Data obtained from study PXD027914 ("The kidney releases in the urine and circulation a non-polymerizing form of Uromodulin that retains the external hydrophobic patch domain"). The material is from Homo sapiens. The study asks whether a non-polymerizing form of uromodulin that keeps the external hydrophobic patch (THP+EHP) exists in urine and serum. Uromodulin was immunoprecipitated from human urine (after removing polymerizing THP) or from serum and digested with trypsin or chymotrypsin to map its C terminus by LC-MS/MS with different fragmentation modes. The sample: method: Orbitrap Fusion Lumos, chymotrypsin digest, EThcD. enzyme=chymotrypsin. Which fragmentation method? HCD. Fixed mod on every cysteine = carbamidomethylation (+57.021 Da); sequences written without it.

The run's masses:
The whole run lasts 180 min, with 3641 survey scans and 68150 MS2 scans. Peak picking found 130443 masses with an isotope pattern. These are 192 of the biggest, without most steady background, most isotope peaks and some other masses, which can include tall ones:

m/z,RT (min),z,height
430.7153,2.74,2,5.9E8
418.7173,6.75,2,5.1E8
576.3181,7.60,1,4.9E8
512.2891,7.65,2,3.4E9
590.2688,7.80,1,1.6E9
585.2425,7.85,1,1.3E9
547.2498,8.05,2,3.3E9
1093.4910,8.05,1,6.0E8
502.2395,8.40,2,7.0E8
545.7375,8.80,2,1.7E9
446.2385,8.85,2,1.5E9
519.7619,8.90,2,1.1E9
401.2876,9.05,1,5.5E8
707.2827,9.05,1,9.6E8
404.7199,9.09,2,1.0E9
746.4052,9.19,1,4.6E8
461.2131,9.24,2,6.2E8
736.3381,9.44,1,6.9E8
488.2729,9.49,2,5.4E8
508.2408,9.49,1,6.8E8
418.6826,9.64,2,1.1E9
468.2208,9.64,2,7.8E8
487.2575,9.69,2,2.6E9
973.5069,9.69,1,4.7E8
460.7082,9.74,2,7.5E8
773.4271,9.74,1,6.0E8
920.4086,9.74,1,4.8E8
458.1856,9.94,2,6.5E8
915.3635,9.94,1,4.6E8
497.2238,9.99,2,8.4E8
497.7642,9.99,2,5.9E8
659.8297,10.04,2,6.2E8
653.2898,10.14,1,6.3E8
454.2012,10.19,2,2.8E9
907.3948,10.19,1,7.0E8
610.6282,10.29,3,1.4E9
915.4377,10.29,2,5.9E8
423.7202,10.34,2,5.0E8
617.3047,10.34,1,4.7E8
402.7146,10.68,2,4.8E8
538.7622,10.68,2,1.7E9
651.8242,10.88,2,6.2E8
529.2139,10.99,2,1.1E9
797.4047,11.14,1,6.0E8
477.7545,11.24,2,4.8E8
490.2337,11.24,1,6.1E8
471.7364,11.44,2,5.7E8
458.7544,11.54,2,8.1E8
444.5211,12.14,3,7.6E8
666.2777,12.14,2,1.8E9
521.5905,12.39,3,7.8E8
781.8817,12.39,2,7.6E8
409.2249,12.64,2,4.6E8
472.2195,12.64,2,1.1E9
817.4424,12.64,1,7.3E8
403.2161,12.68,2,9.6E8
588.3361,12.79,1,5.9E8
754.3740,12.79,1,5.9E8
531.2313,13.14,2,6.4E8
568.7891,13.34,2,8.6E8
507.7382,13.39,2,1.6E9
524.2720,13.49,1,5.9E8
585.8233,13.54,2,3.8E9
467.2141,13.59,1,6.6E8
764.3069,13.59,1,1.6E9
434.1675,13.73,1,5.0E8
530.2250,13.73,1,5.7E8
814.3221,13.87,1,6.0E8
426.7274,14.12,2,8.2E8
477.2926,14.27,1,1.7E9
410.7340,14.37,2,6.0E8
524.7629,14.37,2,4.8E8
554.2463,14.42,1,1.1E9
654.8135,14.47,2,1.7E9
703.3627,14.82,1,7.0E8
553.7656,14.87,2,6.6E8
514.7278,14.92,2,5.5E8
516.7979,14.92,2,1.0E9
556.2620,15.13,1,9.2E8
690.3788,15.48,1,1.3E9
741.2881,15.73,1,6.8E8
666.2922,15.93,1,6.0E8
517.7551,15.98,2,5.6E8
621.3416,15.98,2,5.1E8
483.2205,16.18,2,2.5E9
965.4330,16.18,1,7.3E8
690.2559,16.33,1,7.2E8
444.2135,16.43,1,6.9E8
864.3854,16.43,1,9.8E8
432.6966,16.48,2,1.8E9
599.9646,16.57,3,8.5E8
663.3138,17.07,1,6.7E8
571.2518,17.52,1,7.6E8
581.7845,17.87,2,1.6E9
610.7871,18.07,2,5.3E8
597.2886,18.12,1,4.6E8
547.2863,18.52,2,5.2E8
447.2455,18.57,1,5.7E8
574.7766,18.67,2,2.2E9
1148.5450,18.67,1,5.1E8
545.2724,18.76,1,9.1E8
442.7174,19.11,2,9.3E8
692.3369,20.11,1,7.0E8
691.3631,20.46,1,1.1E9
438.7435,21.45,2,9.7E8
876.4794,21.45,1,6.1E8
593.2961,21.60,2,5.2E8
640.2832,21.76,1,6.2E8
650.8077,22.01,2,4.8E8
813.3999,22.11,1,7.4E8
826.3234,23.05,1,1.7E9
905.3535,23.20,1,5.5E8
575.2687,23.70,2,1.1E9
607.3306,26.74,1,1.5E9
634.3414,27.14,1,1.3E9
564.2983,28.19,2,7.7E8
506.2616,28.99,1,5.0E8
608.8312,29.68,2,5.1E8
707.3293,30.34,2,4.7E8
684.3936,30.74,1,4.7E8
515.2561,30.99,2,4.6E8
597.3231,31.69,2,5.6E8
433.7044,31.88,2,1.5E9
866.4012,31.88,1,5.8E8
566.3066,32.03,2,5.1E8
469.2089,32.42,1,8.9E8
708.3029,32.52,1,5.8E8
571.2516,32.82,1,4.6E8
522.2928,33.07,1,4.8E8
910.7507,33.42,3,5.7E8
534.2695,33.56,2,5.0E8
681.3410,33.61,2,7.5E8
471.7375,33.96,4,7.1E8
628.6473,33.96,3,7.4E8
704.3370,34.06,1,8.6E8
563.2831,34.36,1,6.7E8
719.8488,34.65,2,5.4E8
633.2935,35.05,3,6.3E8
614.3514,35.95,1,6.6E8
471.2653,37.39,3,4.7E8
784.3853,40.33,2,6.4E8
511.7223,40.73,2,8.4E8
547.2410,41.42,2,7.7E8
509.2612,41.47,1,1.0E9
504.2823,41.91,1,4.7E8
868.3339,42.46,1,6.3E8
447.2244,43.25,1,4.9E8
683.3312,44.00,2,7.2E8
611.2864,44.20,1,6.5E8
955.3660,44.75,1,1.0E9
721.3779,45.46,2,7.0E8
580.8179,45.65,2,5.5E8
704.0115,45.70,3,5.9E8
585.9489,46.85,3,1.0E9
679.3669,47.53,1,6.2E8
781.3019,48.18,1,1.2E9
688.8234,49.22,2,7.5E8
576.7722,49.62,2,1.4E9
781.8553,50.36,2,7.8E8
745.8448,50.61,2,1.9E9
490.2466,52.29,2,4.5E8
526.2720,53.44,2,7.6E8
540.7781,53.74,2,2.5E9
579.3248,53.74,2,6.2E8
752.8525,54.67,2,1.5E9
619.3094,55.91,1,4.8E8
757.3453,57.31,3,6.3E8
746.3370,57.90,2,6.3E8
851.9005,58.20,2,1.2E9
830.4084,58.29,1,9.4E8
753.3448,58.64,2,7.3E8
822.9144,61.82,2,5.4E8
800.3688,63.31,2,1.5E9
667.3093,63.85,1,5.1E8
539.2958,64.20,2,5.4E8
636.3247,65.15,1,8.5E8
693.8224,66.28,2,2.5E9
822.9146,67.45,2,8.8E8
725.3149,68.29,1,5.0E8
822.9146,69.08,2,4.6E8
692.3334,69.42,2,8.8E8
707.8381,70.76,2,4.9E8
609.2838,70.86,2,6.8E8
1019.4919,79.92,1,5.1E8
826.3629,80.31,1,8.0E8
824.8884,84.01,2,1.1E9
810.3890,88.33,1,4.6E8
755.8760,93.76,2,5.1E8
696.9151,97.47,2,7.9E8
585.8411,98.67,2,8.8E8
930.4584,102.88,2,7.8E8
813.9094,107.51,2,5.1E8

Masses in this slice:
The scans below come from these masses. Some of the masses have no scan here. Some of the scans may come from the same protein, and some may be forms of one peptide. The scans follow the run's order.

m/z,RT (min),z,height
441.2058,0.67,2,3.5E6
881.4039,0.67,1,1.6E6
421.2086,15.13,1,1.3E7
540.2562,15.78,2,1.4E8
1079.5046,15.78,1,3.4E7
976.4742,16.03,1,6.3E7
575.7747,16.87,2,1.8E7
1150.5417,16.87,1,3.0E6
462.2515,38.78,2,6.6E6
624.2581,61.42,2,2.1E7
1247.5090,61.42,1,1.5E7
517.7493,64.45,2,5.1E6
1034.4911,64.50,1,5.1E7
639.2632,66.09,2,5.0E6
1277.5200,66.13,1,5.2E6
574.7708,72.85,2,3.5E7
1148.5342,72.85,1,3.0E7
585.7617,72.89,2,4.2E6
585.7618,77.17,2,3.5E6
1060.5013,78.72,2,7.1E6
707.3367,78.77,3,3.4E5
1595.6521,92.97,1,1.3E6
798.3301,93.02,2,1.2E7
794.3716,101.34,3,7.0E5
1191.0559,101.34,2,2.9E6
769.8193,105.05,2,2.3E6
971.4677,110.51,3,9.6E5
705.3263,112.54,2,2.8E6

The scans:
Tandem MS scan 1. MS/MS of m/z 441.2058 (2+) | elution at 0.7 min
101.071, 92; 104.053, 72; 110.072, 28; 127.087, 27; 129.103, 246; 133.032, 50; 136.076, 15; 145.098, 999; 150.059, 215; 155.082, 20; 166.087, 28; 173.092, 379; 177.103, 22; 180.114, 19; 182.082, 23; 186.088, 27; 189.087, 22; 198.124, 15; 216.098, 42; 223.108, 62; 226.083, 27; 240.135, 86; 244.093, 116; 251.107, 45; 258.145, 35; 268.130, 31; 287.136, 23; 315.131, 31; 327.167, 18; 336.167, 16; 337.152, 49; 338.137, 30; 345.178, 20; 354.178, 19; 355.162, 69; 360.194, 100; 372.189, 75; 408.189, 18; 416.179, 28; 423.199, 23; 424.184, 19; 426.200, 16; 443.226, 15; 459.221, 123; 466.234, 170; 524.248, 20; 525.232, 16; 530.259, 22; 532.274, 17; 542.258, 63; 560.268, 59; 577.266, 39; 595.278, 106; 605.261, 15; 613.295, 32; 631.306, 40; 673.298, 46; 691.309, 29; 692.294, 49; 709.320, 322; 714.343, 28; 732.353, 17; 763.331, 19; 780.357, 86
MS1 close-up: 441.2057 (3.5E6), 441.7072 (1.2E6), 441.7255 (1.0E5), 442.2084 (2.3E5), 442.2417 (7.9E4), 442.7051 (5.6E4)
Peptide candidates: {"TANEKSTM": "99%"}
Assigned peaks: a2 = 145.10, b2 = 173.09, y6 = 709.32, y1 = 150.06, y4 = 466.23, int(NEKS) = 459.22, int(NE) = 244.09, y5 = 595.28, y7 = 780.36, int(EK-H2O) = 240.14, int(NEK) = 372.19, imm M = 104.05, y6²⁺ = 355.16, y6-NH3 = 692.29, y2 = 251.11, int(NE-CO) = 216.10, b6 = 631.31, y5-H2O = 577.27, int(EK) = 258.15, b6-H2O = 613.30, int(ANE) = 315.13, y3 = 338.14, y6-H2O = 691.31, b7-H2O = 714.34, b4 = 416.18, int(NE-H2O) = 226.08, int(AN) = 186.09, b3 = 287.14, int(ST) = 189.09, int(EKS) = 345.18, b2-H2O = 155.08, y7-NH3 = 763.33, int(NEK-H2O) = 354.18, int(EKS-H2O) = 327.17, b7 = 732.35, int(ANEK) = 443.23

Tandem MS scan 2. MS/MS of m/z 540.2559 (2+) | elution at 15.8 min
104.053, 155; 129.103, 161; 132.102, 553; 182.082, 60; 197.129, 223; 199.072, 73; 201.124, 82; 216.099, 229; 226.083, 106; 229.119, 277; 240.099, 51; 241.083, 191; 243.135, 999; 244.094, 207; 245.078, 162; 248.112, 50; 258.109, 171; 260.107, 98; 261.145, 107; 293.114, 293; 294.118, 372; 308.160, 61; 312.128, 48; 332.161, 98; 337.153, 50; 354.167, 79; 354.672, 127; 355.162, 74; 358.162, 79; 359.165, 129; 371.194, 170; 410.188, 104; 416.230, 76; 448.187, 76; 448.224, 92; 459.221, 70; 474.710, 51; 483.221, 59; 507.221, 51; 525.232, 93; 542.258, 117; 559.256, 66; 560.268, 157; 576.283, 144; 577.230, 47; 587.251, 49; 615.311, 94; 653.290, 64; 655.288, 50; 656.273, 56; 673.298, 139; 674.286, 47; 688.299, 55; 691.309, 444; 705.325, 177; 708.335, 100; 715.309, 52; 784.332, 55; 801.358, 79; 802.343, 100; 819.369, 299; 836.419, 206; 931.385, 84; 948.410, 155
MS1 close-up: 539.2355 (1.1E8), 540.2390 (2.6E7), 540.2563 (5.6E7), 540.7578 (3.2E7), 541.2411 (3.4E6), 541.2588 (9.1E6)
Peptide candidates: {"NEKSTMQEL": "99%"}
Assigned peaks: y2-H2O = 243.14, y1 = 132.10, b6 = 691.31, b7 = 819.37, a2 = 216.10, b2 = 244.09, y7 = 836.42, int(QE) = 258.11, y3-H2O = 371.19, b5 = 560.27, imm M = 104.05, b8 = 948.41, b6-H2O = 673.30, b5-H2O = 542.26, y2 = 261.15, b2-H2O = 226.08, b7²⁺ = 410.19, b7-NH3 = 802.34, int(MQ) = 260.11, int(KSTM) = 448.22, b8-NH3 = 931.39, b7-H2O = 801.36, int(STMQ) = 448.19, b3-NH3 = 355.16, b4 = 459.22, int(QE-H2O) = 240.10, b8²⁺ = 474.71, b6-H2O²⁺ = 337.15, b6-NH3 = 674.29

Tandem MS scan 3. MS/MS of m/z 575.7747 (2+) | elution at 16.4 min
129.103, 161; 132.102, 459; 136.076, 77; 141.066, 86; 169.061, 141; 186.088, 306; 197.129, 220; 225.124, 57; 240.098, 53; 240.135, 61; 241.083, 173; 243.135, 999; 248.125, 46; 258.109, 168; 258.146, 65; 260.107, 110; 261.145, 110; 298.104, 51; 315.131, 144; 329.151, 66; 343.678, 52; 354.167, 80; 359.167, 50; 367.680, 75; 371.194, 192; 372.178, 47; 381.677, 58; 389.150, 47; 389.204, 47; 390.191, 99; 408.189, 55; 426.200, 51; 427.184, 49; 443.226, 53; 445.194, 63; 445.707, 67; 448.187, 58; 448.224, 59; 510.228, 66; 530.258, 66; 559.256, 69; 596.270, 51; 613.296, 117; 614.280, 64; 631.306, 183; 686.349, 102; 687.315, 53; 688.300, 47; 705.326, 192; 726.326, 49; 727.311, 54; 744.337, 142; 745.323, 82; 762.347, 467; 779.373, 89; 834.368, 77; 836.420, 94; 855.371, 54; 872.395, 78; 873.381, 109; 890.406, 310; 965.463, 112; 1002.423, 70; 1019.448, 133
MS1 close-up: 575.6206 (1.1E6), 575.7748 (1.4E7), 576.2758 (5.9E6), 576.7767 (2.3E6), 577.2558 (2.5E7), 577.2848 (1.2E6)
Relative to scan 2, the neutral mass is about 71.04 Da heavier. Recurring here: scan 2's y1, y2 and y7. Shifted by that mass: that scan's b2 to 315.13 (b3 here), b4 to 530.26 (b5 here), b5 to 631.31 (b6 here), b6 to 762.35 (b7 here), b7 to 890.41 (b8 here).
Peptide candidates: {"ANEKSTMQEL": "99%"}
Assigned peaks: y2-H2O = 243.14, b7 = 762.35, y1 = 132.10, b8 = 890.41, b2 = 186.09, y3-H2O = 371.19, b6 = 631.31, int(QE) = 258.11, b3 = 315.13, b7-H2O = 744.34, b2-NH3 = 169.06, b9 = 1019.45, b6-H2O = 613.30, y8 = 965.46, int(MQ) = 260.11, y2 = 261.15, b8-NH3 = 873.38, y7 = 836.42, b7-NH3 = 745.32, b8-H2O = 872.40, b9-NH3 = 1002.42, b8²⁺ = 445.71, b9²⁺ = 510.23, b5 = 530.26, int(EK) = 258.15, b6-NH3 = 614.28, int(EK-H2O) = 240.14, int(KSTM) = 448.22, b7²⁺ = 381.68, int(STMQ) = 448.19, int(QE-H2O) = 240.10, b4 = 443.23, b4-NH3 = 426.20, b3-NH3 = 298.10, y3 = 389.20, y3-NH3 = 372.18, int(MQE) = 389.15

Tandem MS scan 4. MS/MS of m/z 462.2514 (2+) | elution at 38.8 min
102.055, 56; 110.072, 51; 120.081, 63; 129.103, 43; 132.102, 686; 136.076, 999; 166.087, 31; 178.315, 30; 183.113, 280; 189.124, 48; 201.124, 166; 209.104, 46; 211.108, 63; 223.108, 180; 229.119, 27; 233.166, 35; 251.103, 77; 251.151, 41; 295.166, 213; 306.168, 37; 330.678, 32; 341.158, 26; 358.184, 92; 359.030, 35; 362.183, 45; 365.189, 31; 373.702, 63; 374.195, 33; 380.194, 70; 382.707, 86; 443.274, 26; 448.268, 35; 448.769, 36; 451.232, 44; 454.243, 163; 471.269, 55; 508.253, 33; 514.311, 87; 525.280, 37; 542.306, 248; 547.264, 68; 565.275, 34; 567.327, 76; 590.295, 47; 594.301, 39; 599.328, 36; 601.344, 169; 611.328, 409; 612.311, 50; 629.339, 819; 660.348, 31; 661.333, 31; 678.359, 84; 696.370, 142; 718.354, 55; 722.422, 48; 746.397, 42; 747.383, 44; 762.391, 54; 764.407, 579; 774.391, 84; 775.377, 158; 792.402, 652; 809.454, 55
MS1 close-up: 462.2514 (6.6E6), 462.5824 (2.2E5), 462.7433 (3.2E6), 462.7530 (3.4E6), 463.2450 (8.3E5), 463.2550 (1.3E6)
Peptide candidates: {"NSRLASYL": "99%"}
Assigned peaks: imm Y = 136.08, b6 = 629.34, y1 = 132.10, b7 = 792.40, a7 = 764.41, b6-H2O = 611.33, b5 = 542.31, y2 = 295.17, int(SY-CO) = 223.11, a6 = 601.34, b4-NH3 = 454.24, b7-NH3 = 775.38, b3 = 358.18, a5 = 514.31, b7-H2O = 774.39, int(SY) = 251.10, y7 = 809.45, b4 = 471.27, b6-NH3 = 612.31, y6 = 722.42, b5-NH3 = 525.28, b6-H2O²⁺ = 306.17, a4 = 443.27, b3-NH3 = 341.16

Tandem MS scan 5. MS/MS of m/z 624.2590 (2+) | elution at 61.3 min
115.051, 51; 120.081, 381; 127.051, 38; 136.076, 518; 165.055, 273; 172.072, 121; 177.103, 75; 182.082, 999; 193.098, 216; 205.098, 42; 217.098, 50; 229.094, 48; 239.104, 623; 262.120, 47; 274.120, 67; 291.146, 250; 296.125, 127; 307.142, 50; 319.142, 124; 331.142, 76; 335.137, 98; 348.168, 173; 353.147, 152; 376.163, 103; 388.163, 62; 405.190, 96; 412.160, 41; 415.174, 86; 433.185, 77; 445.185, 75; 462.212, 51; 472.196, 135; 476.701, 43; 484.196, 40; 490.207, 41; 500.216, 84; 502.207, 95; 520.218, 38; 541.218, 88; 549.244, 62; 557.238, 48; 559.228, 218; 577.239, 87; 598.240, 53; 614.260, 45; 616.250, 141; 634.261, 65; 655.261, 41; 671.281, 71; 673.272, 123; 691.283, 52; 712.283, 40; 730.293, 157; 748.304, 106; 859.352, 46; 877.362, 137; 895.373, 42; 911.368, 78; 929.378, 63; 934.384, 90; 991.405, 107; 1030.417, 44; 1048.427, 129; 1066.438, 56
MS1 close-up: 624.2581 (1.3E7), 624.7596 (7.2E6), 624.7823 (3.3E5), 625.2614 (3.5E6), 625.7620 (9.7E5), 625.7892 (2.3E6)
Peptide candidates: {"GGGFGGGSGGGFGGGY": "99%"}
Assigned peaks: y1 = 182.08, y2 = 239.10, imm Y = 136.08, imm F = 120.08, a4 = 291.15, b8-H2O = 559.23, a5 = 348.17, b11-H2O = 730.29, y4 = 353.15, b9-H2O = 616.25, b12-H2O = 877.36, b7-H2O = 472.20, b15-H2O = 1048.43, y3 = 296.13, b4 = 319.14, b10-H2O = 673.27, b3 = 172.07, b14-H2O = 991.41, b11 = 748.30, b5 = 376.16, y4-H2O = 335.14, a6 = 405.19, b13-H2O = 934.38, b8 = 577.24, b6-H2O = 415.17, y5 = 500.22, y12-H2O = 911.37, b6 = 433.19, int(GF-CO) = 177.10, y8 = 671.28, b9 = 634.26, y12 = 929.38, a8 = 549.24, b15 = 1066.44, b10 = 691.28, a7 = 462.21, b2 = 115.05, y6 = 557.24, int(GGF) = 262.12, y7 = 614.26, b12 = 895.37, int(GF) = 205.10, b7 = 490.21

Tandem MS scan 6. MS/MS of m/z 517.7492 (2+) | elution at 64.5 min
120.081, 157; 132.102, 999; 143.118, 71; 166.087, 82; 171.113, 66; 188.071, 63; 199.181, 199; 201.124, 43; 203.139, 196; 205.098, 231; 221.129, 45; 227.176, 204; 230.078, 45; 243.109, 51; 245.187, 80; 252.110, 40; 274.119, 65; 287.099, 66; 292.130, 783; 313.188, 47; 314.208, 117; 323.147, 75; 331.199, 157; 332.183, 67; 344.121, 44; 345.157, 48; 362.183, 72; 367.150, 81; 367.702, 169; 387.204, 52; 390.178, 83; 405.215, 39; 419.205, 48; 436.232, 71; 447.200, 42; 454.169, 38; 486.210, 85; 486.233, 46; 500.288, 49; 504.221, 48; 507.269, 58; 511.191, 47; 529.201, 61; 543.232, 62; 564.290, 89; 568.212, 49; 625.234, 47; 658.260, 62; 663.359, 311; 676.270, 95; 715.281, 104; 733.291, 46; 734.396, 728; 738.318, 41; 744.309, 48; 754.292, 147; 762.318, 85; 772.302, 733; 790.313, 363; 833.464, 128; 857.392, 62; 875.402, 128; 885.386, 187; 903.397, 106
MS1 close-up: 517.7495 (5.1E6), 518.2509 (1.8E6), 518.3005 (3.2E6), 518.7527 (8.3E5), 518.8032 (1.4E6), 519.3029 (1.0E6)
Peptide candidates: {"FGGGAGGGDGGIL": "99%"}
Assigned peaks: y1 = 132.10, b11-H2O = 772.30, b11 = 790.31, b2 = 205.10, y2-H2O = 227.18, b12-H2O = 885.39, imm F = 120.08, a12 = 875.40, b12 = 903.40, b10-H2O = 715.28, b9 = 676.27, b7-H2O = 486.21, a11 = 762.32, b5 = 390.18, y2 = 245.19, a5 = 362.18, int(GGGD) = 287.10, b9-H2O = 658.26, b8-H2O = 543.23, int(GGGA) = 243.11, a6 = 419.21, b7 = 504.22, b10 = 733.29, int(GGD) = 230.08, b6 = 447.20

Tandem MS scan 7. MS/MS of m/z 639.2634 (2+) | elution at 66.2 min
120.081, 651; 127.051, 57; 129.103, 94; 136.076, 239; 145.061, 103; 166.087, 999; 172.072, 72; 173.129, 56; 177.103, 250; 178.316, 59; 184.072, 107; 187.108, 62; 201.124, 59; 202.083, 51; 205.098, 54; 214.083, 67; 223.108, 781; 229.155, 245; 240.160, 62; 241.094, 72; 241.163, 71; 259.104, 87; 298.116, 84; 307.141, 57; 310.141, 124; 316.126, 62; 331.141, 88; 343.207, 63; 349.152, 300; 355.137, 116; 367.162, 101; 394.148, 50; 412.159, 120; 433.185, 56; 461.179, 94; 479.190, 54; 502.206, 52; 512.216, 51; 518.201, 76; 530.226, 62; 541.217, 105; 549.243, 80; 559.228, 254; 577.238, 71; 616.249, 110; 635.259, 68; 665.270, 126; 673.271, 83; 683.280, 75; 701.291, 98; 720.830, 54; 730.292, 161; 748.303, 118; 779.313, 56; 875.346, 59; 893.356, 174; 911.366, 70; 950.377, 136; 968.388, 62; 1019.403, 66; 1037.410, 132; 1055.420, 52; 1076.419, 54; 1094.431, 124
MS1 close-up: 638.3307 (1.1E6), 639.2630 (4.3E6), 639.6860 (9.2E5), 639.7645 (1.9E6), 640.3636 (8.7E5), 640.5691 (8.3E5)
Peptide candidates: {"GGGSGGGFGGGYGSGF": "99%"}
Assigned peaks: y1 = 166.09, y2 = 223.11, imm F = 120.08, y4-H2O = 349.15, b8-H2O = 559.23, imm Y = 136.08, b12-H2O = 893.36, b11-H2O = 730.29, b13-H2O = 950.38, b14-H2O = 1037.41, y3 = 310.14, b15-H2O = 1094.43, b7-H2O = 412.16, b11 = 748.30, b6-H2O = 355.14, b9-H2O = 616.25, int(GGS-H2O) = 184.07, int(GS) = 145.06, y4 = 367.16, y8 = 701.29, b4 = 259.10, b5-H2O = 298.12, b10-H2O = 673.27, a8 = 549.24, y8-H2O = 683.28, b3 = 172.07, b4-H2O = 241.09, b8 = 577.24, b12 = 911.37, y5 = 530.23, b5 = 316.13, b13 = 968.39, int(GS-H2O) = 127.05, y2-H2O = 205.10, b14 = 1055.42, y5-H2O = 512.22, int(GGS) = 202.08

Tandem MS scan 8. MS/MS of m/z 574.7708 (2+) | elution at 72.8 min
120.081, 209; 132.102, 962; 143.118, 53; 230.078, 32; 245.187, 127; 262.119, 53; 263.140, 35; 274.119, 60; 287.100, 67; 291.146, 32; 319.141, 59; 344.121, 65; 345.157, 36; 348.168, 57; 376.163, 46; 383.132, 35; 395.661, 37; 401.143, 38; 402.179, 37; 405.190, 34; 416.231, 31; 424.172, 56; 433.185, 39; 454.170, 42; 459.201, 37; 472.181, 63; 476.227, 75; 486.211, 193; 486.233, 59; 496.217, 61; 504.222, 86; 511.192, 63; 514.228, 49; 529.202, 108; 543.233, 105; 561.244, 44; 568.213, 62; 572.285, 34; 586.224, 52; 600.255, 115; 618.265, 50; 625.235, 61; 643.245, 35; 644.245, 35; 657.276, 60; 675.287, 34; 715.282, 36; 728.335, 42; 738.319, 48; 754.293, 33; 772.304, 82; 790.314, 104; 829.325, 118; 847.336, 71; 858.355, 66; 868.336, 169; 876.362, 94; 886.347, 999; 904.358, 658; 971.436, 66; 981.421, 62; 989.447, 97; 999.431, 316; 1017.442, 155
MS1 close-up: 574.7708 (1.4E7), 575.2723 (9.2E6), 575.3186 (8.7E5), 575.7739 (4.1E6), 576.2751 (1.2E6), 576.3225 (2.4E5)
Against scan 6, the neutral mass is about 114.04 Da heavier. Recurring here: scan 6's y1 and y2. Shifted by that mass: scan 6's b2 to 319.14 (b4 here), b5 to 504.22 (b7 here), b6 to 561.24 (b8 here), b7 to 618.27 (b9 here), b9 to 790.31 (b11 here).
Peptide candidates: {"GGFGGGAGGGDGGIL": "99%"}
Assigned peaks: b13-H2O = 886.35, y1 = 132.10, b13 = 904.36, b14-H2O = 999.43, imm F = 120.08, b7-H2O = 486.21, b14 = 1017.44, y2 = 245.19, b12-H2O = 829.33, b9-H2O = 600.26, b8-H2O = 543.23, b11 = 790.31, a14 = 989.45, a13 = 876.36, b7 = 504.22, b11-H2O = 772.30, a7 = 476.23, b12 = 847.34, int(GGGD) = 287.10, b10-H2O = 657.28, b4 = 319.14, a5 = 348.17, b3 = 262.12, b9 = 618.27, b5 = 376.16, b8 = 561.24, b6 = 433.19, b10 = 675.29, a6 = 405.19, a4 = 291.15, int(GGD) = 230.08

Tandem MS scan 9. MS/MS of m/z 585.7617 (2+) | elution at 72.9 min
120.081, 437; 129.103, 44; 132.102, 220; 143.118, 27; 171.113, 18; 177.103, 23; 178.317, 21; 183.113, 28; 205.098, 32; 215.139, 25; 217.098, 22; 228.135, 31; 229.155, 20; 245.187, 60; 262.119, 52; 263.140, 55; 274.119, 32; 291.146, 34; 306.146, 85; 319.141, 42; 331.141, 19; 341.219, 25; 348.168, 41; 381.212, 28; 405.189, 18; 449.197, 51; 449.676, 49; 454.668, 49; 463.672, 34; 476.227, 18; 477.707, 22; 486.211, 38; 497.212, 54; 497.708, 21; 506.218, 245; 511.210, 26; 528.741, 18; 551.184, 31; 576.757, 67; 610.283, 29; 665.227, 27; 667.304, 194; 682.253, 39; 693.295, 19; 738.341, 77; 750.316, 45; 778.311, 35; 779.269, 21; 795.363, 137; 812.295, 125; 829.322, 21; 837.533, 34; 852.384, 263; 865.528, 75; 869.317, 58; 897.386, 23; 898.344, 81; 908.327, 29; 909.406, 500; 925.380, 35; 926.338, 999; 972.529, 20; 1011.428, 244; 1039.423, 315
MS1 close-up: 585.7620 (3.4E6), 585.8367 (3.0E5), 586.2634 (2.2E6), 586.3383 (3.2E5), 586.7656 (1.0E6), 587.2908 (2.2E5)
Against scan 8, this peptide measures about 21.98 Da heavier. The peaks in common include that scan's b3, b4, y1 and y2. Shifted by that mass: that scan's b11 to 812.30, b12 to 869.32, b13 to 926.34, b14 to 1039.42.
Peptide candidates: {"GGFGGGAGGGDGGIL plus a sodium ion in place of a proton (+21.982 Da), site not determined": "90%"}
Assigned peaks: b13 = 926.34, y12 = 909.41, imm F = 120.08, b14 = 1039.42, y11 = 852.38, a14 = 1011.43, y1 = 132.10, y8 = 667.30, y10 = 795.36, b11 = 812.30, a13 = 898.34, y9 = 738.34, prec-H2O²⁺ = 576.76, y2 = 245.19, b12 = 869.32, b3 = 262.12, b4 = 319.14, b7-H2O = 486.21, a4 = 291.15, int(GF) = 205.10, int(GGI) = 228.14, b13-H2O = 908.33, y7 = 610.28, int(GI-CO) = 143.12, y4-H2O = 341.22, int(GF-CO) = 177.10, int(GI) = 171.11

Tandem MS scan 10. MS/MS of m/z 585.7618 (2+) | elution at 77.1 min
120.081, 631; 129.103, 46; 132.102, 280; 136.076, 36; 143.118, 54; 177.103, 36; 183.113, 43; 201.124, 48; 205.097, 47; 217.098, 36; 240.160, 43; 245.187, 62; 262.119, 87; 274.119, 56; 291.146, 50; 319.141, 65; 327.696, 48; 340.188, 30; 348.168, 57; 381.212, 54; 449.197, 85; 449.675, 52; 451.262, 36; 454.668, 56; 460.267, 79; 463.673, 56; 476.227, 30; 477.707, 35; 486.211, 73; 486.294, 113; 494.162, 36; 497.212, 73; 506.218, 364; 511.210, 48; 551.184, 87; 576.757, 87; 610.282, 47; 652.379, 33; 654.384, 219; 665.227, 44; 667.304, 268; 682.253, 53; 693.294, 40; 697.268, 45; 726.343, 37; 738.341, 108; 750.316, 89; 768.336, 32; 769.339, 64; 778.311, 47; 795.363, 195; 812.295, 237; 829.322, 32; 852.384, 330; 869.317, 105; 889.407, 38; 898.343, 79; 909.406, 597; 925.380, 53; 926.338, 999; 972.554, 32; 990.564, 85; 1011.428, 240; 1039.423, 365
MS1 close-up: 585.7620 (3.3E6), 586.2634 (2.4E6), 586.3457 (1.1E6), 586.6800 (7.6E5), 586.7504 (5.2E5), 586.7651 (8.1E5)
The same precursor as scan 9, but 4 min later. The peaks in common include scan 9's y1, y2, y7, y8, y9, y10, y11 and y12.
Peptide candidates: {"GGFGGGAGGGDGGIL, carrying a sodium ion in place of a proton (+21.982 Da) at an undetermined site": "90%"}
Assigned peaks: b13 = 926.34, imm F = 120.08, y12 = 909.41, b14 = 1039.42, y11 = 852.38, y1 = 132.10, y8 = 667.30, a14 = 1011.43, b11 = 812.30, y10 = 795.36, y9 = 738.34, b12 = 869.32, prec-H2O²⁺ = 576.76, b3 = 262.12, a13 = 898.34, b7-H2O = 486.21, b4 = 319.14, y2 = 245.19, a4 = 291.15, int(GF) = 205.10, y7 = 610.28, int(GF-CO) = 177.10

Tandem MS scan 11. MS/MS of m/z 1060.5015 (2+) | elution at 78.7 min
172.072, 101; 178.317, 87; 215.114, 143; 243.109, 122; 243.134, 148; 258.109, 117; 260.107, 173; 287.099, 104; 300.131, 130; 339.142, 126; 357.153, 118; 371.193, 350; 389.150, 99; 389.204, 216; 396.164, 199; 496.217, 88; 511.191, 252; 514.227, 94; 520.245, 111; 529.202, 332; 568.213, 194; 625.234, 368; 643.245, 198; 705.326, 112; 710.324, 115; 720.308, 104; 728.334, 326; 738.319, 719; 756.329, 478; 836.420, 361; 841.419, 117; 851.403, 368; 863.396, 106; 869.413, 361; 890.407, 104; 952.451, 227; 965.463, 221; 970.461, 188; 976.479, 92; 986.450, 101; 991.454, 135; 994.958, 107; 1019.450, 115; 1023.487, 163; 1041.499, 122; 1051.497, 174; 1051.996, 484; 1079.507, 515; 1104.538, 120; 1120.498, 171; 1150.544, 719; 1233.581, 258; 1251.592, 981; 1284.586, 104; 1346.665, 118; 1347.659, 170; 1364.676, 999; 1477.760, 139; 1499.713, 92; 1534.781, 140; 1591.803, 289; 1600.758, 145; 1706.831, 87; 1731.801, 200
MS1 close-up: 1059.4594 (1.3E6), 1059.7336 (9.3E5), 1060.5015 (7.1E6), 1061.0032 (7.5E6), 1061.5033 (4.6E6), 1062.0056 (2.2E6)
Relative to scan 3, the neutral mass is about 969.45 Da heavier. The peaks in common include that scan's y3, y7 and y8. Moved by the same mass, divided by the ion's charge: that scan's b3 to 1284.59 (b16 here), b5 to 1499.71 (b18 here), b6 to 1600.76 (b19 here), b7 to 1731.80 (b20 here), b9²⁺ to 994.96 (b22²⁺ here).
Peptide candidates: {"GGGAGGGDGGILTANEKSTMQEL": "99%"}
Assigned peaks: y12 = 1364.68, y11 = 1251.59, b11-H2O = 738.32, y10 = 1150.54, y9 = 1079.51, prec-NH3²⁺ = 1052.00, b11 = 756.33, b10-H2O = 625.23, b12-H2O = 851.40, y7 = 836.42, b12 = 869.41, y3-H2O = 371.19, b8 = 529.20, a11 = 728.33, y15 = 1591.80, y11-H2O = 1233.58, b8-H2O = 511.19, b13-H2O = 952.45, y8 = 965.46, y3 = 389.20, b20 = 1731.80, b7-H2O = 396.16, b10 = 643.25, b9-H2O = 568.21, b13 = 970.46, prec-H2O²⁺ = 1051.50, int(MQ) = 260.11, y12-NH3 = 1347.66, b14-H2O = 1023.49, y2-H2O = 243.13, b19 = 1600.76, a4 = 215.11, y14 = 1534.78, y13 = 1477.76, b5 = 300.13, b6-H2O = 339.14, b14 = 1041.50, b4 = 243.11, b6 = 357.15, y12-H2O = 1346.67, int(QE) = 258.11, a12 = 841.42, y4 = 520.25, b22²⁺ = 994.96, int(GGGD) = 287.10, b16 = 1284.59, b3 = 172.07, b22-NH3²⁺ = 986.45, int(MQE) = 389.15, b18 = 1499.71, y16 = 1706.83

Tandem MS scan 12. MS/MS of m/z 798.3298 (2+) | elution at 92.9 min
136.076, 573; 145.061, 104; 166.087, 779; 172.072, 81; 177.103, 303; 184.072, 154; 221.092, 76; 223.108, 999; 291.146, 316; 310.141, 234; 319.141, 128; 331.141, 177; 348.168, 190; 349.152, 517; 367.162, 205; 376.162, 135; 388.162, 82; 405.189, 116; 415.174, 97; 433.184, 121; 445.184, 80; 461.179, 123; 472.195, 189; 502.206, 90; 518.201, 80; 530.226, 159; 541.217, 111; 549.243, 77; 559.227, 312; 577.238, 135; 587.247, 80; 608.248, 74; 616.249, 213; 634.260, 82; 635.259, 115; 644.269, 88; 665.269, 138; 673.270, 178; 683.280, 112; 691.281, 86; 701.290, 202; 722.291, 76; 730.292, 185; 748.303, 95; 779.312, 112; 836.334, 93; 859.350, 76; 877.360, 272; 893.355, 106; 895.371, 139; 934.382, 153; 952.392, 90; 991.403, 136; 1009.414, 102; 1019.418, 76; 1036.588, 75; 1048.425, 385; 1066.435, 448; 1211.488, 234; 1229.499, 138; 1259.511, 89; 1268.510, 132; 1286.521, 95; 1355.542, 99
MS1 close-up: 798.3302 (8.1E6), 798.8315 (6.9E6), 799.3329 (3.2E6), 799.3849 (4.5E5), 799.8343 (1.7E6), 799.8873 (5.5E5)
Compared with scan 7, this peptide measures about 318.13 Da heavier. Shared peaks include that scan's b3, y1, y2, y3, y4, y5 and y8. Shifted by that mass: that scan's b4 to 577.24 (b8 here), b5 to 634.26 (b9 here), b8 to 895.37 (b12 here), b11 to 1066.44 (b15 here), b12 to 1229.50 (b16 here).
Peptide candidates: {"GGGFGGGSGGGFGGGYGSGF": "99%"}
Assigned peaks: y2 = 223.11, y1 = 166.09, imm Y = 136.08, y4-H2O = 349.15, b15 = 1066.44, b15-H2O = 1048.43, a4 = 291.15, b8-H2O = 559.23, b12-H2O = 877.36, y3 = 310.14, b16-H2O = 1211.49, b9-H2O = 616.25, y4 = 367.16, y8 = 701.29, a5 = 348.17, b7-H2O = 472.20, b11-H2O = 730.29, b10-H2O = 673.27, y5 = 530.23, b13-H2O = 934.38, b12 = 895.37, b16 = 1229.50, b14-H2O = 991.40, b8 = 577.24, b5 = 376.16, b17-H2O = 1268.51, b4 = 319.14, b6 = 433.18, a6 = 405.19, y8-H2O = 683.28, int(GS) = 145.06, b14 = 1009.41, b18-H2O = 1355.54, b6-H2O = 415.17, b17 = 1286.52, b11 = 748.30, b13 = 952.39, y16-H2O = 1259.51, y7 = 644.27, b10 = 691.28, b9 = 634.26, b3 = 172.07, y6 = 587.25, a8 = 549.24, int(GY) = 221.09, y12 = 1019.42

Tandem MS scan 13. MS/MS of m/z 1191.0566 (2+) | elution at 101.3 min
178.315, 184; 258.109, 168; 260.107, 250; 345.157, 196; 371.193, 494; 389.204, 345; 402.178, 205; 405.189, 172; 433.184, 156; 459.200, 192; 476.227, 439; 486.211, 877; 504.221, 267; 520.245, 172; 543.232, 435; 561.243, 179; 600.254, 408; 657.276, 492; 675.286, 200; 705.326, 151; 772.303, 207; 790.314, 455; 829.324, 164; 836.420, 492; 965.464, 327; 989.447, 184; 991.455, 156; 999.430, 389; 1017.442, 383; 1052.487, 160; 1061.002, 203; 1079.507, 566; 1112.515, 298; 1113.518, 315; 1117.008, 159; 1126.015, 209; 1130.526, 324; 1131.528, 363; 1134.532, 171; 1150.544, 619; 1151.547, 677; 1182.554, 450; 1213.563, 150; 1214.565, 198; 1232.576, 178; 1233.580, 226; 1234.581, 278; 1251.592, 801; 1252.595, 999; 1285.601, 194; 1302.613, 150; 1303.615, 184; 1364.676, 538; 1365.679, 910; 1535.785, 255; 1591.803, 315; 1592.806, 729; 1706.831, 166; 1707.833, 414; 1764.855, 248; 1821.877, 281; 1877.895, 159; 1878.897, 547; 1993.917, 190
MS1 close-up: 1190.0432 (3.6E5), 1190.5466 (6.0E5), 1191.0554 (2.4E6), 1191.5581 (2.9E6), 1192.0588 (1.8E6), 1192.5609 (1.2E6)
Relative to scan 11, the neutral mass is about 261.11 Da heavier. The peaks in common include that scan's y7, y8, y9, y10, y11, y12, y15 and y16. Moved by the same mass: that scan's b3 to 433.18 (b6 here), b4 to 504.22 (b7 here), b5 to 561.24 (b8 here), b8 to 790.31 (b11 here), b11 to 1017.44 (b14 here).
Peptide candidates: {"GGFGGGAGGGDGGILTANEKSTMQEL": "99%"}
Assigned peaks: y11 M+1 = 1252.60, b7-H2O = 486.21, y11 = 1251.59, y10 M+1 = 1151.55, y10 = 1150.54, y9 = 1079.51, y12 = 1364.68, y3-H2O = 371.19, b10-H2O = 657.28, y7 = 836.42, b11 = 790.31, prec-NH3²⁺ = 1182.55, a7 = 476.23, b8-H2O = 543.23, b9-H2O = 600.25, b14-H2O = 999.43, b14 = 1017.44, b15 M+1 = 1131.53, y3 = 389.20, y8 = 965.46, b15 = 1130.53, b15-H2O M+1 = 1113.52, y15 = 1591.80, b15-H2O = 1112.52, y11-H2O M+1 = 1234.58, b7 = 504.22, int(MQ) = 260.11, y11-H2O = 1233.58, b11-H2O = 772.30, b10 = 675.29, b16-H2O M+1 = 1214.57, b17 M+1 = 1303.62, a14 = 989.45, b8 = 561.24, y4 = 520.25, a6 = 405.19, int(QE) = 258.11, y16 = 1706.83, b12-H2O = 829.32, b25-NH3²⁺ = 1117.01, y19 = 1877.90, b6 = 433.18, b17 = 1302.61, b16-H2O = 1213.56

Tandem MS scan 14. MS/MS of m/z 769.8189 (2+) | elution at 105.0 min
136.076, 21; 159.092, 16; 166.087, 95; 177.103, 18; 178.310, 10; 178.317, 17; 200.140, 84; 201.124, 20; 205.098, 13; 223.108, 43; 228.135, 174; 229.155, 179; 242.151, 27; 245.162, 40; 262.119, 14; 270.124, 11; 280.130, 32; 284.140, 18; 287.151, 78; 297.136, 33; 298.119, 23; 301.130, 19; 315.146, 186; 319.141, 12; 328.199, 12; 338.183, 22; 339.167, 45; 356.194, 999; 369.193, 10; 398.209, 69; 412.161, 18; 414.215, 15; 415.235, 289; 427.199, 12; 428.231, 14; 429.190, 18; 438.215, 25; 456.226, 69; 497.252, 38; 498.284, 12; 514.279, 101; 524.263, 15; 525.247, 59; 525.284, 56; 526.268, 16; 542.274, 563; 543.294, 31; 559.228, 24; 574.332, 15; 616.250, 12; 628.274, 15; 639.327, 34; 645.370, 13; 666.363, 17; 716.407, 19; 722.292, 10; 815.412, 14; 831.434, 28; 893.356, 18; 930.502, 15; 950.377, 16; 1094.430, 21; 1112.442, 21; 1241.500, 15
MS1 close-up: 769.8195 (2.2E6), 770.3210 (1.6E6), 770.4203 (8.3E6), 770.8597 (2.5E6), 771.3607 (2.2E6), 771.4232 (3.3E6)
Compared with scan 7, the neutral mass is about 261.11 Da heavier. Recurring here: that scan's y1 and y2. Shifted by that mass: scan 7's y4 to 628.27 (y7 here).
Peptide candidates: {"GGGSGGGFGGGYGSGFGGF": "90%"}
Assigned peaks: y1 = 166.09, y2 = 223.11, y3 = 280.13, b8-H2O = 559.23, b5-H2O = 298.12, b15-H2O = 1094.43, b15 = 1112.44, imm Y = 136.08, b7-H2O = 412.16, b12-H2O = 893.36, b13-H2O = 950.38, b16-H2O = 1241.50, y7 = 628.27, y3-H2O = 262.12, y2-H2O = 205.10, b9-H2O = 616.25, y4 = 427.20

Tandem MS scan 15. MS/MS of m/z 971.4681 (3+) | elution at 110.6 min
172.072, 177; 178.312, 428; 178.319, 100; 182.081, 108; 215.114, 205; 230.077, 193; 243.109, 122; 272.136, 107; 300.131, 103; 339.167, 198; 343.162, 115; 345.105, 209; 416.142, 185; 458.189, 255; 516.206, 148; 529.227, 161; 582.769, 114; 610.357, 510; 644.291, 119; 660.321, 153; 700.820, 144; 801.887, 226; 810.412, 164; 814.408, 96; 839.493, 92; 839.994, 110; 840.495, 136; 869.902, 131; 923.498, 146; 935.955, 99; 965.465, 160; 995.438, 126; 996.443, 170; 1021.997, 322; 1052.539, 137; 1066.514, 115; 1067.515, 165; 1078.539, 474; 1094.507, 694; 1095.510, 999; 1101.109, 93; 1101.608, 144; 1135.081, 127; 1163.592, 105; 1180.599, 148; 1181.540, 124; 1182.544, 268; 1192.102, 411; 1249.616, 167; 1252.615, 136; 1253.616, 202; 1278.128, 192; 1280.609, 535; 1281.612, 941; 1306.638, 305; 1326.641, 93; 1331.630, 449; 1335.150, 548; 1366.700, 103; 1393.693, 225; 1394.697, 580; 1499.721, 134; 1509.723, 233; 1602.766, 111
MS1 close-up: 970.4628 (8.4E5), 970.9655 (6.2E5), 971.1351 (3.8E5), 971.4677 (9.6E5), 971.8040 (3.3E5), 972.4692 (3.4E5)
Peptide candidates: {"GGGAGGGDGGILTANEKSTMQELNSRLASY selected as M+1": "99%"}
Assigned peaks: y26²⁺ = 1335.15, y19²⁺ = 1078.54, y22²⁺ = 1192.10, y18²⁺ = 1022.00, y25²⁺ = 1306.64, a4 = 215.11, int(GGD) = 230.08, y24²⁺ = 1278.13, b3 = 172.07, y23²⁺ = 1249.62, y7 = 810.41, prec-NH3³⁺ = 965.47, y10 = 1180.60, y8 = 923.50, y9 = 1052.54, b18 = 1499.72, y20²⁺ = 1135.08, b4 = 243.11, int(DGGI) = 343.16, y1 = 182.08, a5 = 272.14, y21²⁺ = 1163.59, b5 = 300.13, y16²⁺ = 935.96, y14²⁺ = 814.41, y26-NH3²⁺ = 1326.64

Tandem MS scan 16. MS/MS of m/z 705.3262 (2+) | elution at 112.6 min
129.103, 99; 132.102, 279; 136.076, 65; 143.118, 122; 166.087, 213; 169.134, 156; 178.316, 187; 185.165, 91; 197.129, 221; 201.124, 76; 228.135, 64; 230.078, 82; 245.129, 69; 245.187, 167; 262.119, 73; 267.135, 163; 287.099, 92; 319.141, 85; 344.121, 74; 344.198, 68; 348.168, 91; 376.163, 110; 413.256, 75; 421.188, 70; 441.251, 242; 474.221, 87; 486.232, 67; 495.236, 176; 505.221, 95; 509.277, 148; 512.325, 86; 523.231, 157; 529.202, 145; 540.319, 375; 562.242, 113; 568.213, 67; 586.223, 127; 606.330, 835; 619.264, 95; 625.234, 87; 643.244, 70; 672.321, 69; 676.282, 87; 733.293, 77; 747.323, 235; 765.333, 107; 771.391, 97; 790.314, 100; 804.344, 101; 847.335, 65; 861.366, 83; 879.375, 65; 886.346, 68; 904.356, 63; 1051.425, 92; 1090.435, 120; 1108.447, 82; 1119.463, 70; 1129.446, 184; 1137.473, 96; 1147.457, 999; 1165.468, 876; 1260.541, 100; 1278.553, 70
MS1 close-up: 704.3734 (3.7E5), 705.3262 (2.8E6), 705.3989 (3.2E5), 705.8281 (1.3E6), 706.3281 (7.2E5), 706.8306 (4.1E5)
Against scan 8, this peptide measures about 261.11 Da heavier. Recurring here: that scan's b3, b4, b5, y1 and y2. Moved by the same mass: that scan's b7 to 765.33 (b10 here), b9 to 879.38 (b12 here), b11 to 1051.43 (b14 here), b12 to 1108.45 (b15 here), b13 to 1165.47 (b16 here).
Peptide candidates: {"GGFGGFGGGAGGGDGGIL": "99%"}
Assigned peaks: b16-H2O = 1147.46, b16 = 1165.47, y1 = 132.10, b10-H2O = 747.32, a6 = 495.24, y2 = 245.19, b6 = 523.23, b15-H2O = 1090.44, b7-H2O = 562.24, b5 = 376.16, b10 = 765.33, b11-H2O = 804.34, b17-H2O = 1260.54, a16 = 1137.47, b8-H2O = 619.26, b6-H2O = 505.22, int(GGGD) = 287.10, b14 = 1051.43, a5 = 348.17, b9-H2O = 676.28, b4 = 319.14, b12-H2O = 861.37, int(GGD) = 230.08, b15 = 1108.45, b3 = 262.12, b17 = 1278.55, b12 = 879.38, int(GGI) = 228.14

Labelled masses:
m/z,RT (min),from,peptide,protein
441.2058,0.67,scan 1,TANEKSTM,"KRT9 (or a close relative), a contaminant"
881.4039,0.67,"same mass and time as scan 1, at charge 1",TANEKSTM,"KRT9 (or a close relative), a contaminant"
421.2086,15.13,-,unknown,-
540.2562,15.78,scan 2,NEKSTMQEL,"KRT9 (or a close relative), a contaminant"
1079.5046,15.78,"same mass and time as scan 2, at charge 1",NEKSTMQEL,"KRT9 (or a close relative), a contaminant"
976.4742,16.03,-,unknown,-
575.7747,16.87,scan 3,ANEKSTMQEL,"KRT9 (or a close relative), a contaminant"
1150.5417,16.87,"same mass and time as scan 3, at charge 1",ANEKSTMQEL,"KRT9 (or a close relative), a contaminant"
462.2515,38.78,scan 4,NSRLASYL,"KRT9 (or a close relative), a contaminant"
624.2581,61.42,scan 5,GGGFGGGSGGGFGGGY,"KRT9 (or a close relative), a contaminant"
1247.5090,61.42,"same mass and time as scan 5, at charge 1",GGGFGGGSGGGFGGGY,"KRT9 (or a close relative), a contaminant"
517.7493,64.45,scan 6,FGGGAGGGDGGIL,"KRT9 (or a close relative), a contaminant"
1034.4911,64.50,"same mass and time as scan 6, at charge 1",FGGGAGGGDGGIL,"KRT9 (or a close relative), a contaminant"
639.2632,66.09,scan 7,GGGSGGGFGGGYGSGF,"KRT9 (or a close relative), a contaminant"
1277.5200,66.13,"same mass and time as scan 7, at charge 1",GGGSGGGFGGGYGSGF,"KRT9 (or a close relative), a contaminant"
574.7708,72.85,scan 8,GGFGGGAGGGDGGIL,"KRT9 (or a close relative), a contaminant"
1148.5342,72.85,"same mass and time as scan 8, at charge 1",GGFGGGAGGGDGGIL,"KRT9 (or a close relative), a contaminant"
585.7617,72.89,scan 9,GGFGGGAGGGDGGIL with a sodium ion in place of a proton (+21.982 Da) (unlocalised),"KRT9 (or a close relative), a contaminant"
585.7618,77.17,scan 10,GGFGGGAGGGDGGIL with a sodium ion in place of a proton (+21.982 Da); the site is not settled,"KRT9 (or a close relative), a contaminant"
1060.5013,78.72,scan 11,GGGAGGGDGGILTANEKSTMQEL,"KRT9 (or a close relative), a contaminant"
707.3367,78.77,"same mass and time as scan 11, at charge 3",GGGAGGGDGGILTANEKSTMQEL,"KRT9 (or a close relative), a contaminant"
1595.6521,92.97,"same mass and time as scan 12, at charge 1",GGGFGGGSGGGFGGGYGSGF,"KRT9 (or a close relative), a contaminant"
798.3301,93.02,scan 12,GGGFGGGSGGGFGGGYGSGF,"KRT9 (or a close relative), a contaminant"
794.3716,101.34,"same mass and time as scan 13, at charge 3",GGFGGGAGGGDGGILTANEKSTMQEL,"KRT9 (or a close relative), a contaminant"
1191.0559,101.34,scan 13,GGFGGGAGGGDGGILTANEKSTMQEL,"KRT9 (or a close relative), a contaminant"
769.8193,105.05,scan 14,GGGSGGGFGGGYGSGFGGF,"KRT9 (or a close relative), a contaminant"
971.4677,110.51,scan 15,GGGAGGGDGGILTANEKSTMQELNSRLASY selected as M+1,"KRT9 (or a close relative), a contaminant"
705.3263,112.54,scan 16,GGFGGFGGGAGGGDGGIL,"KRT9 (or a close relative), a contaminant"

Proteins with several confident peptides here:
- Scans 1, 2, 3, 4, 5, 6, 7, 8, 9, 10, 11, 12, 13, 14, 15 and 16: 14 peptides of Keratin, type I cytoskeletal 9 (KRT9, P35527), a common contaminant. These scans cover residues 112-168 of its 623 residues.